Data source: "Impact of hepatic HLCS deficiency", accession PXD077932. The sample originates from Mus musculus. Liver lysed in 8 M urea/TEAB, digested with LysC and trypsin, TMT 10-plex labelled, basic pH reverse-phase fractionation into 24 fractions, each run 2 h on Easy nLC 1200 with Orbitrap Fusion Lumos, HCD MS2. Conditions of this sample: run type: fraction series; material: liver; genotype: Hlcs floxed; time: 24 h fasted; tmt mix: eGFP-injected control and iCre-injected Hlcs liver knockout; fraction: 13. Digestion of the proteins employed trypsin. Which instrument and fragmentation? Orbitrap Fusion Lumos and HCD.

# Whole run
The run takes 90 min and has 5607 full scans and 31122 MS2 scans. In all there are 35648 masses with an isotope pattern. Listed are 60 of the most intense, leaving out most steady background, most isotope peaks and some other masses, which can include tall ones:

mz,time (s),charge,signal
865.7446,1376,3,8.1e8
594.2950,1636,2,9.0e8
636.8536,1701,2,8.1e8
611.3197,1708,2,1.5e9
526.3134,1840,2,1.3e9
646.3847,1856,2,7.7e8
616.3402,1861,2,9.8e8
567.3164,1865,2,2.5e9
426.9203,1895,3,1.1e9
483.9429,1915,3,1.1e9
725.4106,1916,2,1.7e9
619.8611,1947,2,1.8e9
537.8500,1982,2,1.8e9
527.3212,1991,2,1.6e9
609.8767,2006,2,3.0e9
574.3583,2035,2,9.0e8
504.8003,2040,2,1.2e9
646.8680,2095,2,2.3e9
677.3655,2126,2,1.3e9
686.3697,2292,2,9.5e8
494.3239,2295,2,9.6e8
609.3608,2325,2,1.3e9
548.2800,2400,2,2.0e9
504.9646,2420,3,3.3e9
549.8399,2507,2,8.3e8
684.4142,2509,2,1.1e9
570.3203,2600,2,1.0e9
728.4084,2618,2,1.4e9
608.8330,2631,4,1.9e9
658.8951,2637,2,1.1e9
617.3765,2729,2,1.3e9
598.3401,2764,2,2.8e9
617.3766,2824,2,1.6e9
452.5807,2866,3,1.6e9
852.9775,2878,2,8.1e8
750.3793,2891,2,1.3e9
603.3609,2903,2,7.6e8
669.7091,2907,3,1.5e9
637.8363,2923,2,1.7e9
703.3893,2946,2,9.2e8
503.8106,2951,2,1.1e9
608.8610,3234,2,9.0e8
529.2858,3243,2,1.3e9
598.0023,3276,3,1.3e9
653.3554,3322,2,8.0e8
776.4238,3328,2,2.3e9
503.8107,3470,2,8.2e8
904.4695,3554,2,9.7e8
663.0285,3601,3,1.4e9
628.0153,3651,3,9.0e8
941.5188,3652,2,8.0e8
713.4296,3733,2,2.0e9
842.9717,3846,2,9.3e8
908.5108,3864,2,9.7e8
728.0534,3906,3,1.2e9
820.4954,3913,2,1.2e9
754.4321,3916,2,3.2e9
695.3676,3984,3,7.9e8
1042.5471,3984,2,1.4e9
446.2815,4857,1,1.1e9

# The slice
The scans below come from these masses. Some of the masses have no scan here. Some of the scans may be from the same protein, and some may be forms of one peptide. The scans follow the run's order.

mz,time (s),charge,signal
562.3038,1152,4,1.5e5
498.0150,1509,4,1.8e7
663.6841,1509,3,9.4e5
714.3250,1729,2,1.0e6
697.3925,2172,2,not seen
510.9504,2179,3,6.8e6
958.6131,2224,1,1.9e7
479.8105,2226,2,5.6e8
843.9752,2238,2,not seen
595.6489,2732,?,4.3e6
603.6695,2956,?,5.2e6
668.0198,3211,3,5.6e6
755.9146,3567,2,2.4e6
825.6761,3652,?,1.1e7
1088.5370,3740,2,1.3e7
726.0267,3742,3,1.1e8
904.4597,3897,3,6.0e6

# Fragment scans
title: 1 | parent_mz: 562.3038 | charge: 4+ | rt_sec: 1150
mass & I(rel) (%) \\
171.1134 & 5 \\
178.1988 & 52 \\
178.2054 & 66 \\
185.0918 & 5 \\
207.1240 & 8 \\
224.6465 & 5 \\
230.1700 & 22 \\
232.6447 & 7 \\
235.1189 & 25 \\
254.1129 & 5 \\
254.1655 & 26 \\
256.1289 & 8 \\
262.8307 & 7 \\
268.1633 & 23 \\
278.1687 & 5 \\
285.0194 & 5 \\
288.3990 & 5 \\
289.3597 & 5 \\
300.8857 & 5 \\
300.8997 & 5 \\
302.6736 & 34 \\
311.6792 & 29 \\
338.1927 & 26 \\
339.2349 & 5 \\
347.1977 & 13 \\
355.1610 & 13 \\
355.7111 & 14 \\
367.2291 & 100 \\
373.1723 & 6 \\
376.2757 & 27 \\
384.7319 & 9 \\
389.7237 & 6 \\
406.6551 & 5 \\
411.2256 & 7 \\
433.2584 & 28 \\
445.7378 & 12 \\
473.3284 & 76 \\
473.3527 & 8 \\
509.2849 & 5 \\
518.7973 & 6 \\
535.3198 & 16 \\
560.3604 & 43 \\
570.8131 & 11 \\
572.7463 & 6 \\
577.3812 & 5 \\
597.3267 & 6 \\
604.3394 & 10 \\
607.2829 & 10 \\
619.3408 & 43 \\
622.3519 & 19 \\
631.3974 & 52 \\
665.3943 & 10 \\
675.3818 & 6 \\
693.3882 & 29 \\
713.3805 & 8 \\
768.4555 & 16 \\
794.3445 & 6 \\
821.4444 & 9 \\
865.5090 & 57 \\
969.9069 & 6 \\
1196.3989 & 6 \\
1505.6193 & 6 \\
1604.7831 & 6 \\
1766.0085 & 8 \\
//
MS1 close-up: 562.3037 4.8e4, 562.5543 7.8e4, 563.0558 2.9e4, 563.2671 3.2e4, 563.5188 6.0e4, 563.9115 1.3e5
Proposed sequence: [+229.1629]-HPASAQSTPSSTPHASPK[+229.1629]
Posterior probability: 99%
Other candidates: nothing close
Source protein: Isoform 2 of Putative monooxygenase p33MONOX (P33monox, Q9DBN4-2) (or a close relative)
Peak annotations: int(PS) at 185.0918, int(PH-28) at 207.1240, whole tag at 230.1700, b2^2 at 232.6447, int(PH) at 235.1189, int(PAS) at 256.1289, b3^2 at 268.1633, b4-18^2 at 302.6736, b4^2 at 311.6792, b5-18^2 at 338.1927, a1 at 339.2349, b5^2 at 347.1977, b1 at 367.2291, int(STPS) at 373.1723, y1 at 376.2757, y5^2 at 384.7319, b6^2 at 411.2256, y6^2 at 433.2584, b7-18^2 at 445.7378, y2 at 473.3284, b3 at 535.3198, y3 at 560.3604, y9^2 at 570.8131, b4-18 at 604.3394, int(PSSTPH) at 607.2829, y10^2 at 619.3408, b4 at 622.3519, y4 at 631.3974, a5 at 665.3943, b5-18 at 675.3818, b5 at 693.3882, y12^2 at 713.3805, y5 at 768.4555, b6 at 821.4444, y6 at 865.5090

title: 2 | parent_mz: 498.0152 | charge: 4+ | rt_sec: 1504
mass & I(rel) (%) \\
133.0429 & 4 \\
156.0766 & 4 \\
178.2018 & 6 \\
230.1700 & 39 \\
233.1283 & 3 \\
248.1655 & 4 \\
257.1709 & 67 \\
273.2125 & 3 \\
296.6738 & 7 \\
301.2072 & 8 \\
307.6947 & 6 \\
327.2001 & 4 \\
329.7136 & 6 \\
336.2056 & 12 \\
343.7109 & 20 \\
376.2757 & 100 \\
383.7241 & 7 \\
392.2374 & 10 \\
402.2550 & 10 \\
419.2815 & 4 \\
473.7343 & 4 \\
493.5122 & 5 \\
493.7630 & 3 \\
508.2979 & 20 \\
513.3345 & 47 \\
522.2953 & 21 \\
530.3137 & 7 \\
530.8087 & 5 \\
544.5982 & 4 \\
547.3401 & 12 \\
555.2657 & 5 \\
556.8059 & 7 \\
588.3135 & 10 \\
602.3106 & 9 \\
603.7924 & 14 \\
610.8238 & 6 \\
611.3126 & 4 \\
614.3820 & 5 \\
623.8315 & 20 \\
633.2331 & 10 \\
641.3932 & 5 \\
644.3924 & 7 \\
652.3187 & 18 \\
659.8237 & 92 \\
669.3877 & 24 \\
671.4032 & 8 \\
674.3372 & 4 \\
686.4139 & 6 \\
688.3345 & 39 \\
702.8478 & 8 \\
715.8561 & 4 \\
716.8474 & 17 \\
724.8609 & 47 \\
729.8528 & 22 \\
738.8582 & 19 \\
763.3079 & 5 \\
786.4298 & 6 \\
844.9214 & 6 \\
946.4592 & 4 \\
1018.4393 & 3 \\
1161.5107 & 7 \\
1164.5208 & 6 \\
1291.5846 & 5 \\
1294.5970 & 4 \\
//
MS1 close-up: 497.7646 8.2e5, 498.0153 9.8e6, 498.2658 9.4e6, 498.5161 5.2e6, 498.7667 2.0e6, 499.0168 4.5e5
Proposed sequence: [+229.1629]-ATQRPPYC[+57.0215]DGTHK[+229.1629]
Posterior probability: 99%
Other candidates: nothing close
Source protein: CDGSH iron-sulfur domain-containing protein 3, mitochondrial (Cisd3, B1AR13)
Peak annotations: immonium C(cam) at 133.0429, whole tag at 230.1700, y2^2 at 257.1709, a1 at 273.2125, b1 at 301.2072, y3^2 at 307.6947, y4-18^2 at 327.2001, y4^2 at 336.2056, b4^2 at 343.7109, y1 at 376.2757, b5-17^2 at 383.7241, b5^2 at 392.2374, b2 at 402.2550, y6^2 at 473.7343, parent-18^4 at 493.5122, parent-17^4 at 493.7630, y2 at 513.3345, b7^2 at 522.2953, b3 at 530.3137, y7^2 at 555.2657, b8^2 at 602.3106, y8^2 at 603.7924, y3 at 614.3820, int(PPYC[+57.0215]D) at 633.2331, y9^2 at 652.3187, b9^2 at 659.8237, b4-17 at 669.3877, y4 at 671.4032, b4 at 686.4139, b10^2 at 688.3345, b11-18^2 at 729.8528, b11^2 at 738.8582, y5 at 786.4298, y12^2 at 844.9214, y6 at 946.4592

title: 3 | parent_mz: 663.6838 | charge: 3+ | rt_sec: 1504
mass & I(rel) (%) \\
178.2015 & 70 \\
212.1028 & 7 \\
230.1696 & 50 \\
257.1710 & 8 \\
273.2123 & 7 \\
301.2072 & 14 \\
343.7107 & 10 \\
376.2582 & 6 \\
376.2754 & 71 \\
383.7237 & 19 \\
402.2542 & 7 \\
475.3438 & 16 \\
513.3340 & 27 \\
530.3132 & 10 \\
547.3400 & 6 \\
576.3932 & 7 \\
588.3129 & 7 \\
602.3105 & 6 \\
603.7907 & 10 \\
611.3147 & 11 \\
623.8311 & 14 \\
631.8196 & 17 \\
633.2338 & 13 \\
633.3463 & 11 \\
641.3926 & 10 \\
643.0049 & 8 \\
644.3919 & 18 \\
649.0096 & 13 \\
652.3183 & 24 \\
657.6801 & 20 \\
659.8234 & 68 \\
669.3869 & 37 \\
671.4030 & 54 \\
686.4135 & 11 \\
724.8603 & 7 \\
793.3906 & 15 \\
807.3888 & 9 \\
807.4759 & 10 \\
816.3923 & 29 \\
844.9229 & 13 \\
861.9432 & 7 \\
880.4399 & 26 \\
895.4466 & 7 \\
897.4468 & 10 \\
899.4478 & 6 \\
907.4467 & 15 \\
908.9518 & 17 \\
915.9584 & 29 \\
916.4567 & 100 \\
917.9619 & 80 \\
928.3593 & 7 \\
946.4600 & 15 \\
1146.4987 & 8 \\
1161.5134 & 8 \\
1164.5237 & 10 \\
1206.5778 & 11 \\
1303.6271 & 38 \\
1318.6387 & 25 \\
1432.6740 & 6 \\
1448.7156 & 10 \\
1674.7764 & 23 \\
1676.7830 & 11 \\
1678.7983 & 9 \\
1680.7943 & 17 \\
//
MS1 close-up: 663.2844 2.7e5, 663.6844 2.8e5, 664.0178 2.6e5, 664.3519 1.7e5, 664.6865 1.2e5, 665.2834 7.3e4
Same neutral mass as scan 2, at another charge and at about the same time. Shared peaks include that scan's y1, y2, y2^2, y4, y6, y8^2, y9^2 and y12^2.
Proposed sequence: [+229.1629]-ATQRPPYC[+57.0215]DGTHK[+229.1629]
Posterior probability: 99%
Other candidates: nothing close
Source protein: CDGSH iron-sulfur domain-containing protein 3, mitochondrial (Cisd3, B1AR13)
Peak annotations: whole tag at 230.1696, y2^2 at 257.1710, a1 at 273.2123, b1 at 301.2072, b4^2 at 343.7107, y1 at 376.2754, b5-17^2 at 383.7237, b2 at 402.2542, y2 at 513.3340, b3 at 530.3132, b8^2 at 602.3105, y8^2 at 603.7907, int(PPYC[+57.0215]D) at 633.2338, y9^2 at 652.3183, parent-18^3 at 657.6801, b9^2 at 659.8234, b4-17 at 669.3869, y4 at 671.4030, b4 at 686.4135, b12^2 at 807.3888, y12^2 at 844.9229, y6 at 946.4600, y8 at 1206.5778, y9 at 1303.6271, b9 at 1318.6387

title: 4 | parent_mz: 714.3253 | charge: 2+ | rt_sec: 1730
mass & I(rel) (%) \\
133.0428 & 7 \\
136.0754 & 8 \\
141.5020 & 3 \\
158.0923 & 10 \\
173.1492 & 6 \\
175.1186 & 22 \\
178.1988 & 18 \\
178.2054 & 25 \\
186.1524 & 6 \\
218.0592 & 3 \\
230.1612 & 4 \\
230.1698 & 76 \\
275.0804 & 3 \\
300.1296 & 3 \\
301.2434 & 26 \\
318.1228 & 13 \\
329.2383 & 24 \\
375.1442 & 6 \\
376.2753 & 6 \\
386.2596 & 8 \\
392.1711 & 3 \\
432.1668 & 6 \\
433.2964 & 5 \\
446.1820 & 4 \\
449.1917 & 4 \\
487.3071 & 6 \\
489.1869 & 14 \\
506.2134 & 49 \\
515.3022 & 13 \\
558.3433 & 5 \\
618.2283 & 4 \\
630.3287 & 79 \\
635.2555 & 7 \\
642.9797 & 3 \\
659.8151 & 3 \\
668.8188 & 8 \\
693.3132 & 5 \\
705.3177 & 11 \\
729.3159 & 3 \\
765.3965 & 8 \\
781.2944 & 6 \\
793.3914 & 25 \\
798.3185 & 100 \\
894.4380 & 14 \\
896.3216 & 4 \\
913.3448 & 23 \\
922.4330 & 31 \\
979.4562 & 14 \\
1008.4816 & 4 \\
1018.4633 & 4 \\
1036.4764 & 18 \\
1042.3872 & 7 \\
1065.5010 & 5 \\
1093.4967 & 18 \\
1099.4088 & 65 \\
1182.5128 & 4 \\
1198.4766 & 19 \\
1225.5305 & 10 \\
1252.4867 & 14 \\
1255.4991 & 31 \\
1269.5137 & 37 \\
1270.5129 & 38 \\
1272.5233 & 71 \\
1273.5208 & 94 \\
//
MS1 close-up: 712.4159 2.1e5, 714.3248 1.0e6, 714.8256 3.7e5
Proposed sequence: [+229.1629]-VGEDYEGGGC[+57.0215]R
Posterior probability: 99%
Other candidates: nothing close
Source protein: Procollagen-lysine,2-oxoglutarate 5-dioxygenase 1 (Plod1, Q9R0E2)
Peak annotations: immonium C(cam) at 133.0428, immonium Y at 136.0754, y1-17 at 158.0923, y1 at 175.1186, int(GC[+57.0215]) at 218.0592, whole tag at 230.1698, int(GGC[+57.0215]) at 275.0804, a1 at 301.2434, y2-17 at 318.1228, b1 at 329.2383, y3-17 at 375.1442, b2 at 386.2596, y3 at 392.1711, y4-17 at 432.1668, y4 at 449.1917, a3 at 487.3071, y5-17 at 489.1869, y5 at 506.2134, b3 at 515.3022, y6-17 at 618.2283, b4 at 630.3287, y6 at 635.2555, parent-18^2 at 705.3177, a5 at 765.3965, y7-17 at 781.2944, b5 at 793.3914, y7 at 798.3185, a6 at 894.4380, y8-17 at 896.3216, y8 at 913.3448, b6 at 922.4330, b7 at 979.4562, a8 at 1008.4816, b8-18 at 1018.4633, b8 at 1036.4764, y9 at 1042.3872, a9 at 1065.5010, b9 at 1093.4967, y10 at 1099.4088

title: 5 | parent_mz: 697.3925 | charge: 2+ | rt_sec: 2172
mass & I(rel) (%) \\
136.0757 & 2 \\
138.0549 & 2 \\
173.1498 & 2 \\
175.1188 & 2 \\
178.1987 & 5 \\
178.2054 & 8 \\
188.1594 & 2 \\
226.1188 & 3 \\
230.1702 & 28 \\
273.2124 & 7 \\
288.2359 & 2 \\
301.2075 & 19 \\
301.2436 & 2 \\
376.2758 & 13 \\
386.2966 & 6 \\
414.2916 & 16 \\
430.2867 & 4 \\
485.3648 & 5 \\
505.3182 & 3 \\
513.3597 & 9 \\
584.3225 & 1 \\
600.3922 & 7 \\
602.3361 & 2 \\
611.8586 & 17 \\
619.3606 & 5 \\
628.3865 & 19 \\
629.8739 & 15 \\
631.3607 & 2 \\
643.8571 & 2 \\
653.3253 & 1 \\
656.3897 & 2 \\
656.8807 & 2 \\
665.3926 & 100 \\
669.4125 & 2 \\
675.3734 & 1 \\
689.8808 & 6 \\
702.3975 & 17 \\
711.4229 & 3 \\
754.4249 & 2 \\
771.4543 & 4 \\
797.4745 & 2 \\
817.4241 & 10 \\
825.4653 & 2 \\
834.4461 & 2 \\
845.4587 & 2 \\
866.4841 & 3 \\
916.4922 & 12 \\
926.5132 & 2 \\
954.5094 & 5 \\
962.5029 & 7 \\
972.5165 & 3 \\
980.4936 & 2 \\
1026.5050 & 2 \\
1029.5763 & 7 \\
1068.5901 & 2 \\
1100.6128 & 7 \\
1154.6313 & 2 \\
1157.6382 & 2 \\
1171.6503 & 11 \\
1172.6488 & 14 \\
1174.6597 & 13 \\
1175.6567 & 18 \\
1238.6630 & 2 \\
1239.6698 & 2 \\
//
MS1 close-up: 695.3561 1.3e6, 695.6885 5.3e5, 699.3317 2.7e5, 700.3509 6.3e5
Proposed sequence: [+229.1629]-AIVDM[+15.9949]NEK[+229.1629]
Posterior probability: 99%
Other candidates: nothing close
Source protein: Serpin A11 (Serpina11, Q8CIE0)
Peak annotations: whole tag at 230.1702, a1 at 273.2124, b1 at 301.2075, y1 at 376.2758, a2 at 386.2966, b2 at 414.2916, a3 at 485.3648, y2 at 505.3182, b3 at 513.3597, a4 at 600.3922, y3-17 at 602.3361, y3 at 619.3606, b4 at 628.3865, parent-64^2 at 665.3926, y4-64 at 702.3975, b5-64 at 711.4229, y5-64 at 817.4241, b6-64 at 825.4653, y6-64 at 916.4922, b7-64 at 954.5094, y6 at 980.4936, y7-64 at 1029.5763

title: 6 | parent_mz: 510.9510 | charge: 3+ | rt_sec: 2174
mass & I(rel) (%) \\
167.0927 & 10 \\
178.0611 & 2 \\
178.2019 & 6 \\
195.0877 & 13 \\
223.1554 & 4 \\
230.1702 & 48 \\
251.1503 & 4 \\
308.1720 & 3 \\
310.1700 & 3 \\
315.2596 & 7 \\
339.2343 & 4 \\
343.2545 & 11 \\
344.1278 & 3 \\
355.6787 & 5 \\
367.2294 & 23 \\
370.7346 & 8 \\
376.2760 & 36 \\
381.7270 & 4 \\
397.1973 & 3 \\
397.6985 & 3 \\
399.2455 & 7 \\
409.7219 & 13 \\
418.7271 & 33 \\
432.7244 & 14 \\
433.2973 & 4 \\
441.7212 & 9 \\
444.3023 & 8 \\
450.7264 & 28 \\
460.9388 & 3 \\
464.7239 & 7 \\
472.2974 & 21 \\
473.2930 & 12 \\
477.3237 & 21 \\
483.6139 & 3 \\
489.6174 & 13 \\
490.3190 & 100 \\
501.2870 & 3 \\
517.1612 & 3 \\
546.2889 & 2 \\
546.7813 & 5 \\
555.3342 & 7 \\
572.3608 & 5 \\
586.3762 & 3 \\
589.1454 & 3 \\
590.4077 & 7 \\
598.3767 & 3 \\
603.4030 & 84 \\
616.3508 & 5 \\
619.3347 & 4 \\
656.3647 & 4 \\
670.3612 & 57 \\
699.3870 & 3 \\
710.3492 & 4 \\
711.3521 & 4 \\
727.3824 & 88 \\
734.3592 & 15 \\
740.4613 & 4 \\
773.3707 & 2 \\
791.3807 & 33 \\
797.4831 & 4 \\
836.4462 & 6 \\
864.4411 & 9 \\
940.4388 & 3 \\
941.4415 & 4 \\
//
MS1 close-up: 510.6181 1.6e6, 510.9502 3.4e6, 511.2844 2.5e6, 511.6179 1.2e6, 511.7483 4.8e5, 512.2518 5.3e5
Proposed sequence: [+229.1629]-LEM[+15.9949]DGHLNK[+229.1629]
Posterior probability: 99%
Other candidates: nothing close
Source protein: 45 kDa calcium-binding protein (Sdf4, Q61112)
Peak annotations: int(GH-28) at 167.0927, int(GH) at 195.0877, int(HL-28) at 223.1554, whole tag at 230.1702, int(HL) at 251.1503, int(GHL) at 308.1720, a1 at 315.2596, b1 at 343.2545, y4^2 at 370.7346, y1 at 376.2760, y5^2 at 399.2455, a2 at 444.3023, b6^2 at 464.7239, b2 at 472.2974, y2-17 at 473.2930, parent-64^3 at 489.6174, y2 at 490.3190, b3-64 at 555.3342, y3-17 at 586.3762, y3 at 603.4030, b3 at 619.3347, b4-64 at 670.3612, b5-64 at 727.3824, b4 at 734.3592, y4 at 740.4613, b5-18 at 773.3707, b5 at 791.3807, y5 at 797.4831, b6-64 at 864.4411

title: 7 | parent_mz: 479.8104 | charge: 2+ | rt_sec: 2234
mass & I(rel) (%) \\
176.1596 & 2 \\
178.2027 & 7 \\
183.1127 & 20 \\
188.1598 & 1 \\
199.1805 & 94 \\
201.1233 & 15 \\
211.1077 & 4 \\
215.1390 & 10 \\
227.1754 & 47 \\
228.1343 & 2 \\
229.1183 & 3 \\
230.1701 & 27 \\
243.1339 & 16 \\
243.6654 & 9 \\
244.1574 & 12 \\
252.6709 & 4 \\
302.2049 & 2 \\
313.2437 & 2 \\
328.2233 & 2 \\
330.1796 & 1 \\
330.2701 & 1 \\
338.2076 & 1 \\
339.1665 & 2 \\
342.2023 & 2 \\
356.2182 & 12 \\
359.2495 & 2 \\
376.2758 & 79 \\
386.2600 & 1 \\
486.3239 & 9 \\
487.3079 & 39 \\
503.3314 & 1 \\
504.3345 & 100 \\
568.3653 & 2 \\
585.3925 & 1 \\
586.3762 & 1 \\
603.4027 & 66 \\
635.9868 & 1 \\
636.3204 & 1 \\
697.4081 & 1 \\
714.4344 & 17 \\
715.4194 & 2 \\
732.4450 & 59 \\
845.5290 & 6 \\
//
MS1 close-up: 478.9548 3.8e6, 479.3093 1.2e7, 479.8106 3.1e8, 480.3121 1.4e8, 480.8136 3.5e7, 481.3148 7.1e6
Proposed sequence: LELVAGK[+229.1629]
Posterior probability: 95%
Other candidates: nothing close
Source protein: CDGSH iron-sulfur domain-containing protein 3, mitochondrial (Cisd3, B1AR13)
Peak annotations: a2 at 215.1390, int(VAG) at 228.1343, whole tag at 230.1701, b2 at 243.1339, y4^2 at 302.2049, a3 at 328.2233, b3-18 at 338.2076, int(ELV) at 342.2023, b3 at 356.2182, y1-17 at 359.2495, y1 at 376.2758, y3-18 at 486.3239, y3-17 at 487.3079, y3 at 504.3345, y4-18 at 585.3925, y4-17 at 586.3762, y4 at 603.4027, y6 at 845.5290

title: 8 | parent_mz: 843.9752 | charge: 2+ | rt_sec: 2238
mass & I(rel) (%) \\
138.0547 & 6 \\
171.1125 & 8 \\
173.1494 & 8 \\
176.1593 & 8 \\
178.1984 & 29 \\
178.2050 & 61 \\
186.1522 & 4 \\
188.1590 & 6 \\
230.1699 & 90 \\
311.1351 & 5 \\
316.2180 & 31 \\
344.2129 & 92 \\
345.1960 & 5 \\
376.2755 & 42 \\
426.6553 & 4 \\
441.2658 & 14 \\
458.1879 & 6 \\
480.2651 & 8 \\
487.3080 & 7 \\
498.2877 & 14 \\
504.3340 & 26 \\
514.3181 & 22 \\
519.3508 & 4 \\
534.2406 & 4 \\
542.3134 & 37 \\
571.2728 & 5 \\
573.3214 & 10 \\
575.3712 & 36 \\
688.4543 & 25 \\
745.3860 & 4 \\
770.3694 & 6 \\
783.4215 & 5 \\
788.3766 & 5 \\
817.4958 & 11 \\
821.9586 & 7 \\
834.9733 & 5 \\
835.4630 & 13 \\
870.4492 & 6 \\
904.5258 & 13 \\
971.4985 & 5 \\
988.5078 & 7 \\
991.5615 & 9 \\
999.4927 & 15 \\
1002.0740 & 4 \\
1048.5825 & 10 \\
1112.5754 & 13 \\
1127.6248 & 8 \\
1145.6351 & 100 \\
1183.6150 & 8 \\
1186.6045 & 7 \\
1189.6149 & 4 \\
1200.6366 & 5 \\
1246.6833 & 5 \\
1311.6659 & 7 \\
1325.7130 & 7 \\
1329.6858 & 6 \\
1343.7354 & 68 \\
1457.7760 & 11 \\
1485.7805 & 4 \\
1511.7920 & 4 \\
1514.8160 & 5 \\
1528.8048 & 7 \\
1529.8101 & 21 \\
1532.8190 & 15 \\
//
Proposed sequence: [+229.1629]-NPTPGSSELAQK[+229.1629]
Posterior probability: 99%
Other candidates: nothing close
Source protein: Arylacetamide deacetylase (Aadac, Q99PG0)
Peak annotations: whole tag at 230.1699, a1 at 316.2180, b1 at 344.2129, y1 at 376.2755, b2 at 441.2658, int(PGSSE) at 458.1879, y2-17 at 487.3080, y2 at 504.3340, a3 at 514.3181, b3 at 542.3134, int(PGSSEL) at 571.2728, y9^2 at 573.3214, y3 at 575.3712, y4 at 688.4543, b6 at 783.4215, y5 at 817.4958, parent-18^2 at 834.9733, parent-17^2 at 835.4630, b7 at 870.4492, y6 at 904.5258, a8 at 971.4985, y7 at 991.5615, b8 at 999.4927, y8 at 1048.5825, b9 at 1112.5754, y9-18 at 1127.6248, y9 at 1145.6351, b10 at 1183.6150, y10 at 1246.6833, b11 at 1311.6659, y11 at 1343.7354

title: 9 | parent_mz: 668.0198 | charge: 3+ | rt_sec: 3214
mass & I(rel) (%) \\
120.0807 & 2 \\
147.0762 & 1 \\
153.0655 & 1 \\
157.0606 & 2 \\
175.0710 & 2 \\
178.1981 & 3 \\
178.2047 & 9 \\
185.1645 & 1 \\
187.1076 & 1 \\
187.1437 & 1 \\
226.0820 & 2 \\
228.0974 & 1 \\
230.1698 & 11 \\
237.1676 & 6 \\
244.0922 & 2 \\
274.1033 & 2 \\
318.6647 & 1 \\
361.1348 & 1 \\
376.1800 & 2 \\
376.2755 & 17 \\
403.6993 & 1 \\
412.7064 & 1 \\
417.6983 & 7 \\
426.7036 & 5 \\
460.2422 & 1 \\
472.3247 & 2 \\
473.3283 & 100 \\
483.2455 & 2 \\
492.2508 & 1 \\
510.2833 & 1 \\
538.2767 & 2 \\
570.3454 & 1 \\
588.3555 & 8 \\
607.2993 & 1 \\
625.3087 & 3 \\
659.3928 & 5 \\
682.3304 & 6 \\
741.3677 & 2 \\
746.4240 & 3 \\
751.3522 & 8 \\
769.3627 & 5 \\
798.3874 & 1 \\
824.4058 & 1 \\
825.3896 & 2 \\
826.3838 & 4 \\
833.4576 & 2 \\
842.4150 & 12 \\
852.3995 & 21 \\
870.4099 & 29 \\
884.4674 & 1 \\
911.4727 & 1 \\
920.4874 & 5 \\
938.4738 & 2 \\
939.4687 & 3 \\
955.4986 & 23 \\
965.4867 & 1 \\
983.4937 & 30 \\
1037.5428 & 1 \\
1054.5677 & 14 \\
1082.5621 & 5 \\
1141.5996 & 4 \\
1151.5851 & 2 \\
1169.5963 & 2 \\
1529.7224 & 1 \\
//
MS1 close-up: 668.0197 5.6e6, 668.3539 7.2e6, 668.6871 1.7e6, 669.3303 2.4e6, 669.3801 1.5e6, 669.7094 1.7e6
Proposed sequence: RFSFSGSTLVSSSADPK[+229.1629]
Posterior probability: 99%
Other candidates: nothing close
Source protein: Neutral alpha-glucosidase AB (Ganab, Q8BHN3)
Peak annotations: immonium F at 120.0807, int(SS-28) at 147.0762, int(SS-18) at 157.0606, int(SS) at 175.0710, int(VS) at 187.1076, whole tag at 230.1698, y2^2 at 237.1676, int(SAD) at 274.1033, int(SSAD) at 361.1348, b7-18^2 at 376.1800, y1 at 376.2755, b8-18^2 at 426.7036, y2 at 473.3283, b9-18^2 at 483.2455, b9^2 at 492.2508, y8^2 at 510.2833, b4 at 538.2767, y3-18 at 570.3454, y3 at 588.3555, b5-18 at 607.2993, b5 at 625.3087, y4 at 659.3928, b6 at 682.3304, a7 at 741.3677, y5 at 746.4240, b7-18 at 751.3522, b7 at 769.3627, y6 at 833.4576, a8 at 842.4150, b8-18 at 852.3995, b8 at 870.4099, y7 at 920.4874, a9 at 955.4986, b9-18 at 965.4867, b9 at 983.4937, a10 at 1054.5677, b10 at 1082.5621, a11 at 1141.5996, b11-18 at 1151.5851, b11 at 1169.5963, b15 at 1529.7224

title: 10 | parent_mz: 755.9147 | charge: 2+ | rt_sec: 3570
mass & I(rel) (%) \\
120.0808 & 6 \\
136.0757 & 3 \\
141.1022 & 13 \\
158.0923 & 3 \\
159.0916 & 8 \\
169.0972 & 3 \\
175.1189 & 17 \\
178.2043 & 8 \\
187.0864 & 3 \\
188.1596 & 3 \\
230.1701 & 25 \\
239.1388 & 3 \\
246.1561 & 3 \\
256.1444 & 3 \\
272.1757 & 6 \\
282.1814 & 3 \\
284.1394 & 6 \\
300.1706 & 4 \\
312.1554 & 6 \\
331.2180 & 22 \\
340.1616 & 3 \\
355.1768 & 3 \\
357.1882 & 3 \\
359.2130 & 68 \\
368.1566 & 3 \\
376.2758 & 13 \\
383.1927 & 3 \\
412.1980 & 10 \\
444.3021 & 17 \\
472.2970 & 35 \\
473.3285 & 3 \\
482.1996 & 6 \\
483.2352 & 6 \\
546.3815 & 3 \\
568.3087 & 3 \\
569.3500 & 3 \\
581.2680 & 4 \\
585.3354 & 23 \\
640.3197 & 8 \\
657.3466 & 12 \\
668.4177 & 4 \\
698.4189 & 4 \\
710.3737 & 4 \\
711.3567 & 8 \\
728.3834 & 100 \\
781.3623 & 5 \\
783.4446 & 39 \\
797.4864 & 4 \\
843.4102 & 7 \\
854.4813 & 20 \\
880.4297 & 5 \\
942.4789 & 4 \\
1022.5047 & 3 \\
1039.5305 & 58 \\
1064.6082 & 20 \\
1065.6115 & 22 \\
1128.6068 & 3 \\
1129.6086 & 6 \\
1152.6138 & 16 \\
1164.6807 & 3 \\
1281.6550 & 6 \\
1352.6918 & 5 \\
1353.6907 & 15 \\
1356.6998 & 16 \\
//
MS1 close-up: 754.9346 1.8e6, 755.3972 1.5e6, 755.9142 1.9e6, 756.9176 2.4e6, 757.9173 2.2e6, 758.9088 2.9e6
Proposed sequence: [+229.1629]-EIPVDAPWQAR
Posterior probability: 99%
Other candidates: nothing close
Source protein: Amine oxidase [flavin-containing] A (Maoa, Q64133)
Peak annotations: int(AP-28) at 141.1022, y1-17 at 158.0923, immonium W at 159.0916, int(AP) at 169.0972, y1 at 175.1189, whole tag at 230.1701, y2 at 246.1561, int(PW-28) at 256.1444, int(PW) at 284.1394, int(PVD) at 312.1554, a1 at 331.2180, int(APW) at 355.1768, y3-17 at 357.1882, b1 at 359.2130, int(PVDA) at 383.1927, int(PWQ) at 412.1980, a2 at 444.3021, b2 at 472.2970, int(APWQ) at 483.2352, b3 at 569.3500, y5-17 at 640.3197, y5 at 657.3466, b4 at 668.4177, y6-17 at 711.3567, y6 at 728.3834, b5 at 783.4446, y7 at 843.4102, b6 at 854.4813, y8 at 942.4789, y9-17 at 1022.5047, y9 at 1039.5305, y10 at 1152.6138

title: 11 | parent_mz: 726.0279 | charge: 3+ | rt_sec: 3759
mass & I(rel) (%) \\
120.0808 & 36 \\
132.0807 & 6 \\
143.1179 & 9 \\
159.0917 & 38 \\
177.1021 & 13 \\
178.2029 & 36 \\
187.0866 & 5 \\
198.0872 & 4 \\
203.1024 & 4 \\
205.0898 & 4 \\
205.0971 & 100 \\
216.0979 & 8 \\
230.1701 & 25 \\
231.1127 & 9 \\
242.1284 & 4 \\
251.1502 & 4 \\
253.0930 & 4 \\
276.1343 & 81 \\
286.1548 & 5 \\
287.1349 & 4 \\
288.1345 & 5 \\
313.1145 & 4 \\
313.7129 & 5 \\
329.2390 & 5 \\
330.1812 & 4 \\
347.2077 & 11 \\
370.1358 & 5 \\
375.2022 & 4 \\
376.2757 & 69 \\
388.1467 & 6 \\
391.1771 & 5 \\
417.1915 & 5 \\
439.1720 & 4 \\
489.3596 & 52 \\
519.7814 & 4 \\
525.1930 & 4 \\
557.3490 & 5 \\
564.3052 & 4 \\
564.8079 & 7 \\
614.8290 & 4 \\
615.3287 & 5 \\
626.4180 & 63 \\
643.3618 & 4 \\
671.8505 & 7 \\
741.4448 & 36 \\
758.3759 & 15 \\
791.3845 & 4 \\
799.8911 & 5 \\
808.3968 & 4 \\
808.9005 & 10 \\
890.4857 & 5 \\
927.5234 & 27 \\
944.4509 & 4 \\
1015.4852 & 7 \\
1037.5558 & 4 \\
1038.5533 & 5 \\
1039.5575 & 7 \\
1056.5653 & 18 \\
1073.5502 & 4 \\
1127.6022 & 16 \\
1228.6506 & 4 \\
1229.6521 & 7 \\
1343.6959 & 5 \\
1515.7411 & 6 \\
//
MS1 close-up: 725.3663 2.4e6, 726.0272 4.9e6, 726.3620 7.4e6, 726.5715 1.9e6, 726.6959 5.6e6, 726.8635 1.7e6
Proposed sequence: FGAVWTGDNTAEWDHLK[+229.1629]
Posterior probability: 99%
Other candidates: nothing close
Source protein: Neutral alpha-glucosidase AB (Ganab, Q8BHN3)
Peak annotations: immonium F at 120.0808, immonium W at 159.0917, a2 at 177.1021, b2-18 at 187.0866, int(NT-18) at 198.0872, b2 at 205.0971, int(NT) at 216.0979, whole tag at 230.1701, int(HL) at 251.1502, int(DH) at 253.0930, b3 at 276.1343, int(VW) at 286.1548, int(NTA) at 287.1349, int(WT) at 288.1345, y3^2 at 313.7129, a4 at 347.2077, b4 at 375.2022, y1 at 376.2757, int(TGDN) at 388.1467, int(WDH) at 439.1720, y2 at 489.3596, y6-18^2 at 519.7814, y7^2 at 564.3052, y8^2 at 614.8290, y8^2 13C at 615.3287, y3 at 626.4180, y9^2 at 671.8505, y4 at 741.4448, y12-17^2 at 799.8911, y12^2 at 808.3968, y5 at 927.5234, y6-18 at 1038.5533, y6 at 1056.5653, y7 at 1127.6022, y8 at 1228.6506

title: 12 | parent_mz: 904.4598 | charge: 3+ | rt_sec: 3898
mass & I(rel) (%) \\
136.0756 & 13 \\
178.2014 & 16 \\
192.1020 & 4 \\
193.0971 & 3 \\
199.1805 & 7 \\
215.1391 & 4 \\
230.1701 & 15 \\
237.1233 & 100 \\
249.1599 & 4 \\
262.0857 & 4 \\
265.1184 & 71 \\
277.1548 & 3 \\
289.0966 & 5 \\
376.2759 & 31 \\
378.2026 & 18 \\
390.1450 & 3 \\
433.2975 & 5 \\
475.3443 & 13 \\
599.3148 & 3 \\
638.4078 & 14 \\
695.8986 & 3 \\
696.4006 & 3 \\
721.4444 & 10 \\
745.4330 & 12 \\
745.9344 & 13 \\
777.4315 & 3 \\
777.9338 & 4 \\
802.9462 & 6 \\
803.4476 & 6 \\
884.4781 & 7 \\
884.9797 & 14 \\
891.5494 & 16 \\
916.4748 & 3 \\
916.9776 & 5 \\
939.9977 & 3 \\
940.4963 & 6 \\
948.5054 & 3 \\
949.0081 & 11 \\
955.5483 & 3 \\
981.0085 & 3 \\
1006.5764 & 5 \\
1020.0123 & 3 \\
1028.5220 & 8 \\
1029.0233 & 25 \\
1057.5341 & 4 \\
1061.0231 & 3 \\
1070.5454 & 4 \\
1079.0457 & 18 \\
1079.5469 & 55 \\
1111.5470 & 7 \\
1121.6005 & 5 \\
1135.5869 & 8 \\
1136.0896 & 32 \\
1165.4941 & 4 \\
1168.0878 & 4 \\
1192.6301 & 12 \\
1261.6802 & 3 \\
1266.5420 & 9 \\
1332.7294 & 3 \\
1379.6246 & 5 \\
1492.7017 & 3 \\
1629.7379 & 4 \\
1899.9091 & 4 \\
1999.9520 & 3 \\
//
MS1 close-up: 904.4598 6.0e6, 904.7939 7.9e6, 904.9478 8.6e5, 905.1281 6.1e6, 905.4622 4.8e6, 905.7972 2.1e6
Proposed sequence: TYIITC[+57.0215]QYDVLRDDGLM[+15.9949]YVK[+229.1629]
Posterior probability: 90%
Other candidates: nothing close
Source protein: Arylacetamide deacetylase (Aadac, Q99PG0)
Peak annotations: immonium Y at 136.0756, whole tag at 230.1701, a2 at 237.1233, b2 at 265.1184, y1 at 376.2759, b3 at 378.2026, int(TC[+57.0215]Q) at 390.1450, y2 at 475.3443, y3 at 638.4078, y4-64 at 721.4444, y11-64^2 at 745.4330, y11-64^2 13C at 745.9344, y11^2 at 777.4315, y11^2 13C at 777.9338, y13-64^2 at 884.4781, y13-64^2 13C at 884.9797, y6-64 at 891.5494, y13^2 at 916.4748, y13^2 13C at 916.9776, y6 at 955.5483, y7-64 at 1006.5764, y8-64 at 1121.6005

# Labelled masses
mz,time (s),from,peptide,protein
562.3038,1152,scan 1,[+229.1629]-HPASAQSTPSSTPHASPK[+229.1629],P33monox (or a close relative)
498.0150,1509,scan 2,[+229.1629]-ATQRPPYC[+57.0215]DGTHK[+229.1629],Cisd3
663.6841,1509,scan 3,[+229.1629]-ATQRPPYC[+57.0215]DGTHK[+229.1629],Cisd3
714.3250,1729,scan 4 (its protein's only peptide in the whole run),[+229.1629]-VGEDYEGGGC[+57.0215]R,Plod1 (rests on one peptide)
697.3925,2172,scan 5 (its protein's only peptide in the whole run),[+229.1629]-AIVDM[+15.9949]NEK[+229.1629],Serpina11 (rests on one peptide)
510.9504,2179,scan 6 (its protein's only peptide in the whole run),[+229.1629]-LEM[+15.9949]DGHLNK[+229.1629],Sdf4 (rests on one peptide)
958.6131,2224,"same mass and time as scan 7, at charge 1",LELVAGK[+229.1629],Cisd3
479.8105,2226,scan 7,LELVAGK[+229.1629],Cisd3
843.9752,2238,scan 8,[+229.1629]-NPTPGSSELAQK[+229.1629],Aadac
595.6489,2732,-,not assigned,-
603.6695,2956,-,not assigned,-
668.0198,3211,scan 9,RFSFSGSTLVSSSADPK[+229.1629],Ganab
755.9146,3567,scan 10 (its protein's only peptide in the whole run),[+229.1629]-EIPVDAPWQAR,Maoa (rests on one peptide)
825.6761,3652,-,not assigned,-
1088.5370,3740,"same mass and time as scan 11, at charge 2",FGAVWTGDNTAEWDHLK[+229.1629],Ganab
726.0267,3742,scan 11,FGAVWTGDNTAEWDHLK[+229.1629],Ganab
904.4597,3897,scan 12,TYIITC[+57.0215]QYDVLRDDGLM[+15.9949]YVK[+229.1629],Aadac

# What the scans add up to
- Scans 2, 3 and 7: 2 peptides of CDGSH iron-sulfur domain-containing protein 3, mitochondrial (Cisd3, B1AR13). These scans cover residues 59-65 and 112-124 of its 137 residues.
- Scans 8 and 12: 2 peptides of Arylacetamide deacetylase (Aadac, Q99PG0). These scans cover residues 298-309 and 334-353 of its 398 residues.
- Scans 9 and 11: 2 peptides of Neutral alpha-glucosidase AB (Ganab, Q8BHN3). These scans cover residues 611-627 and 864-880 of its 944 residues.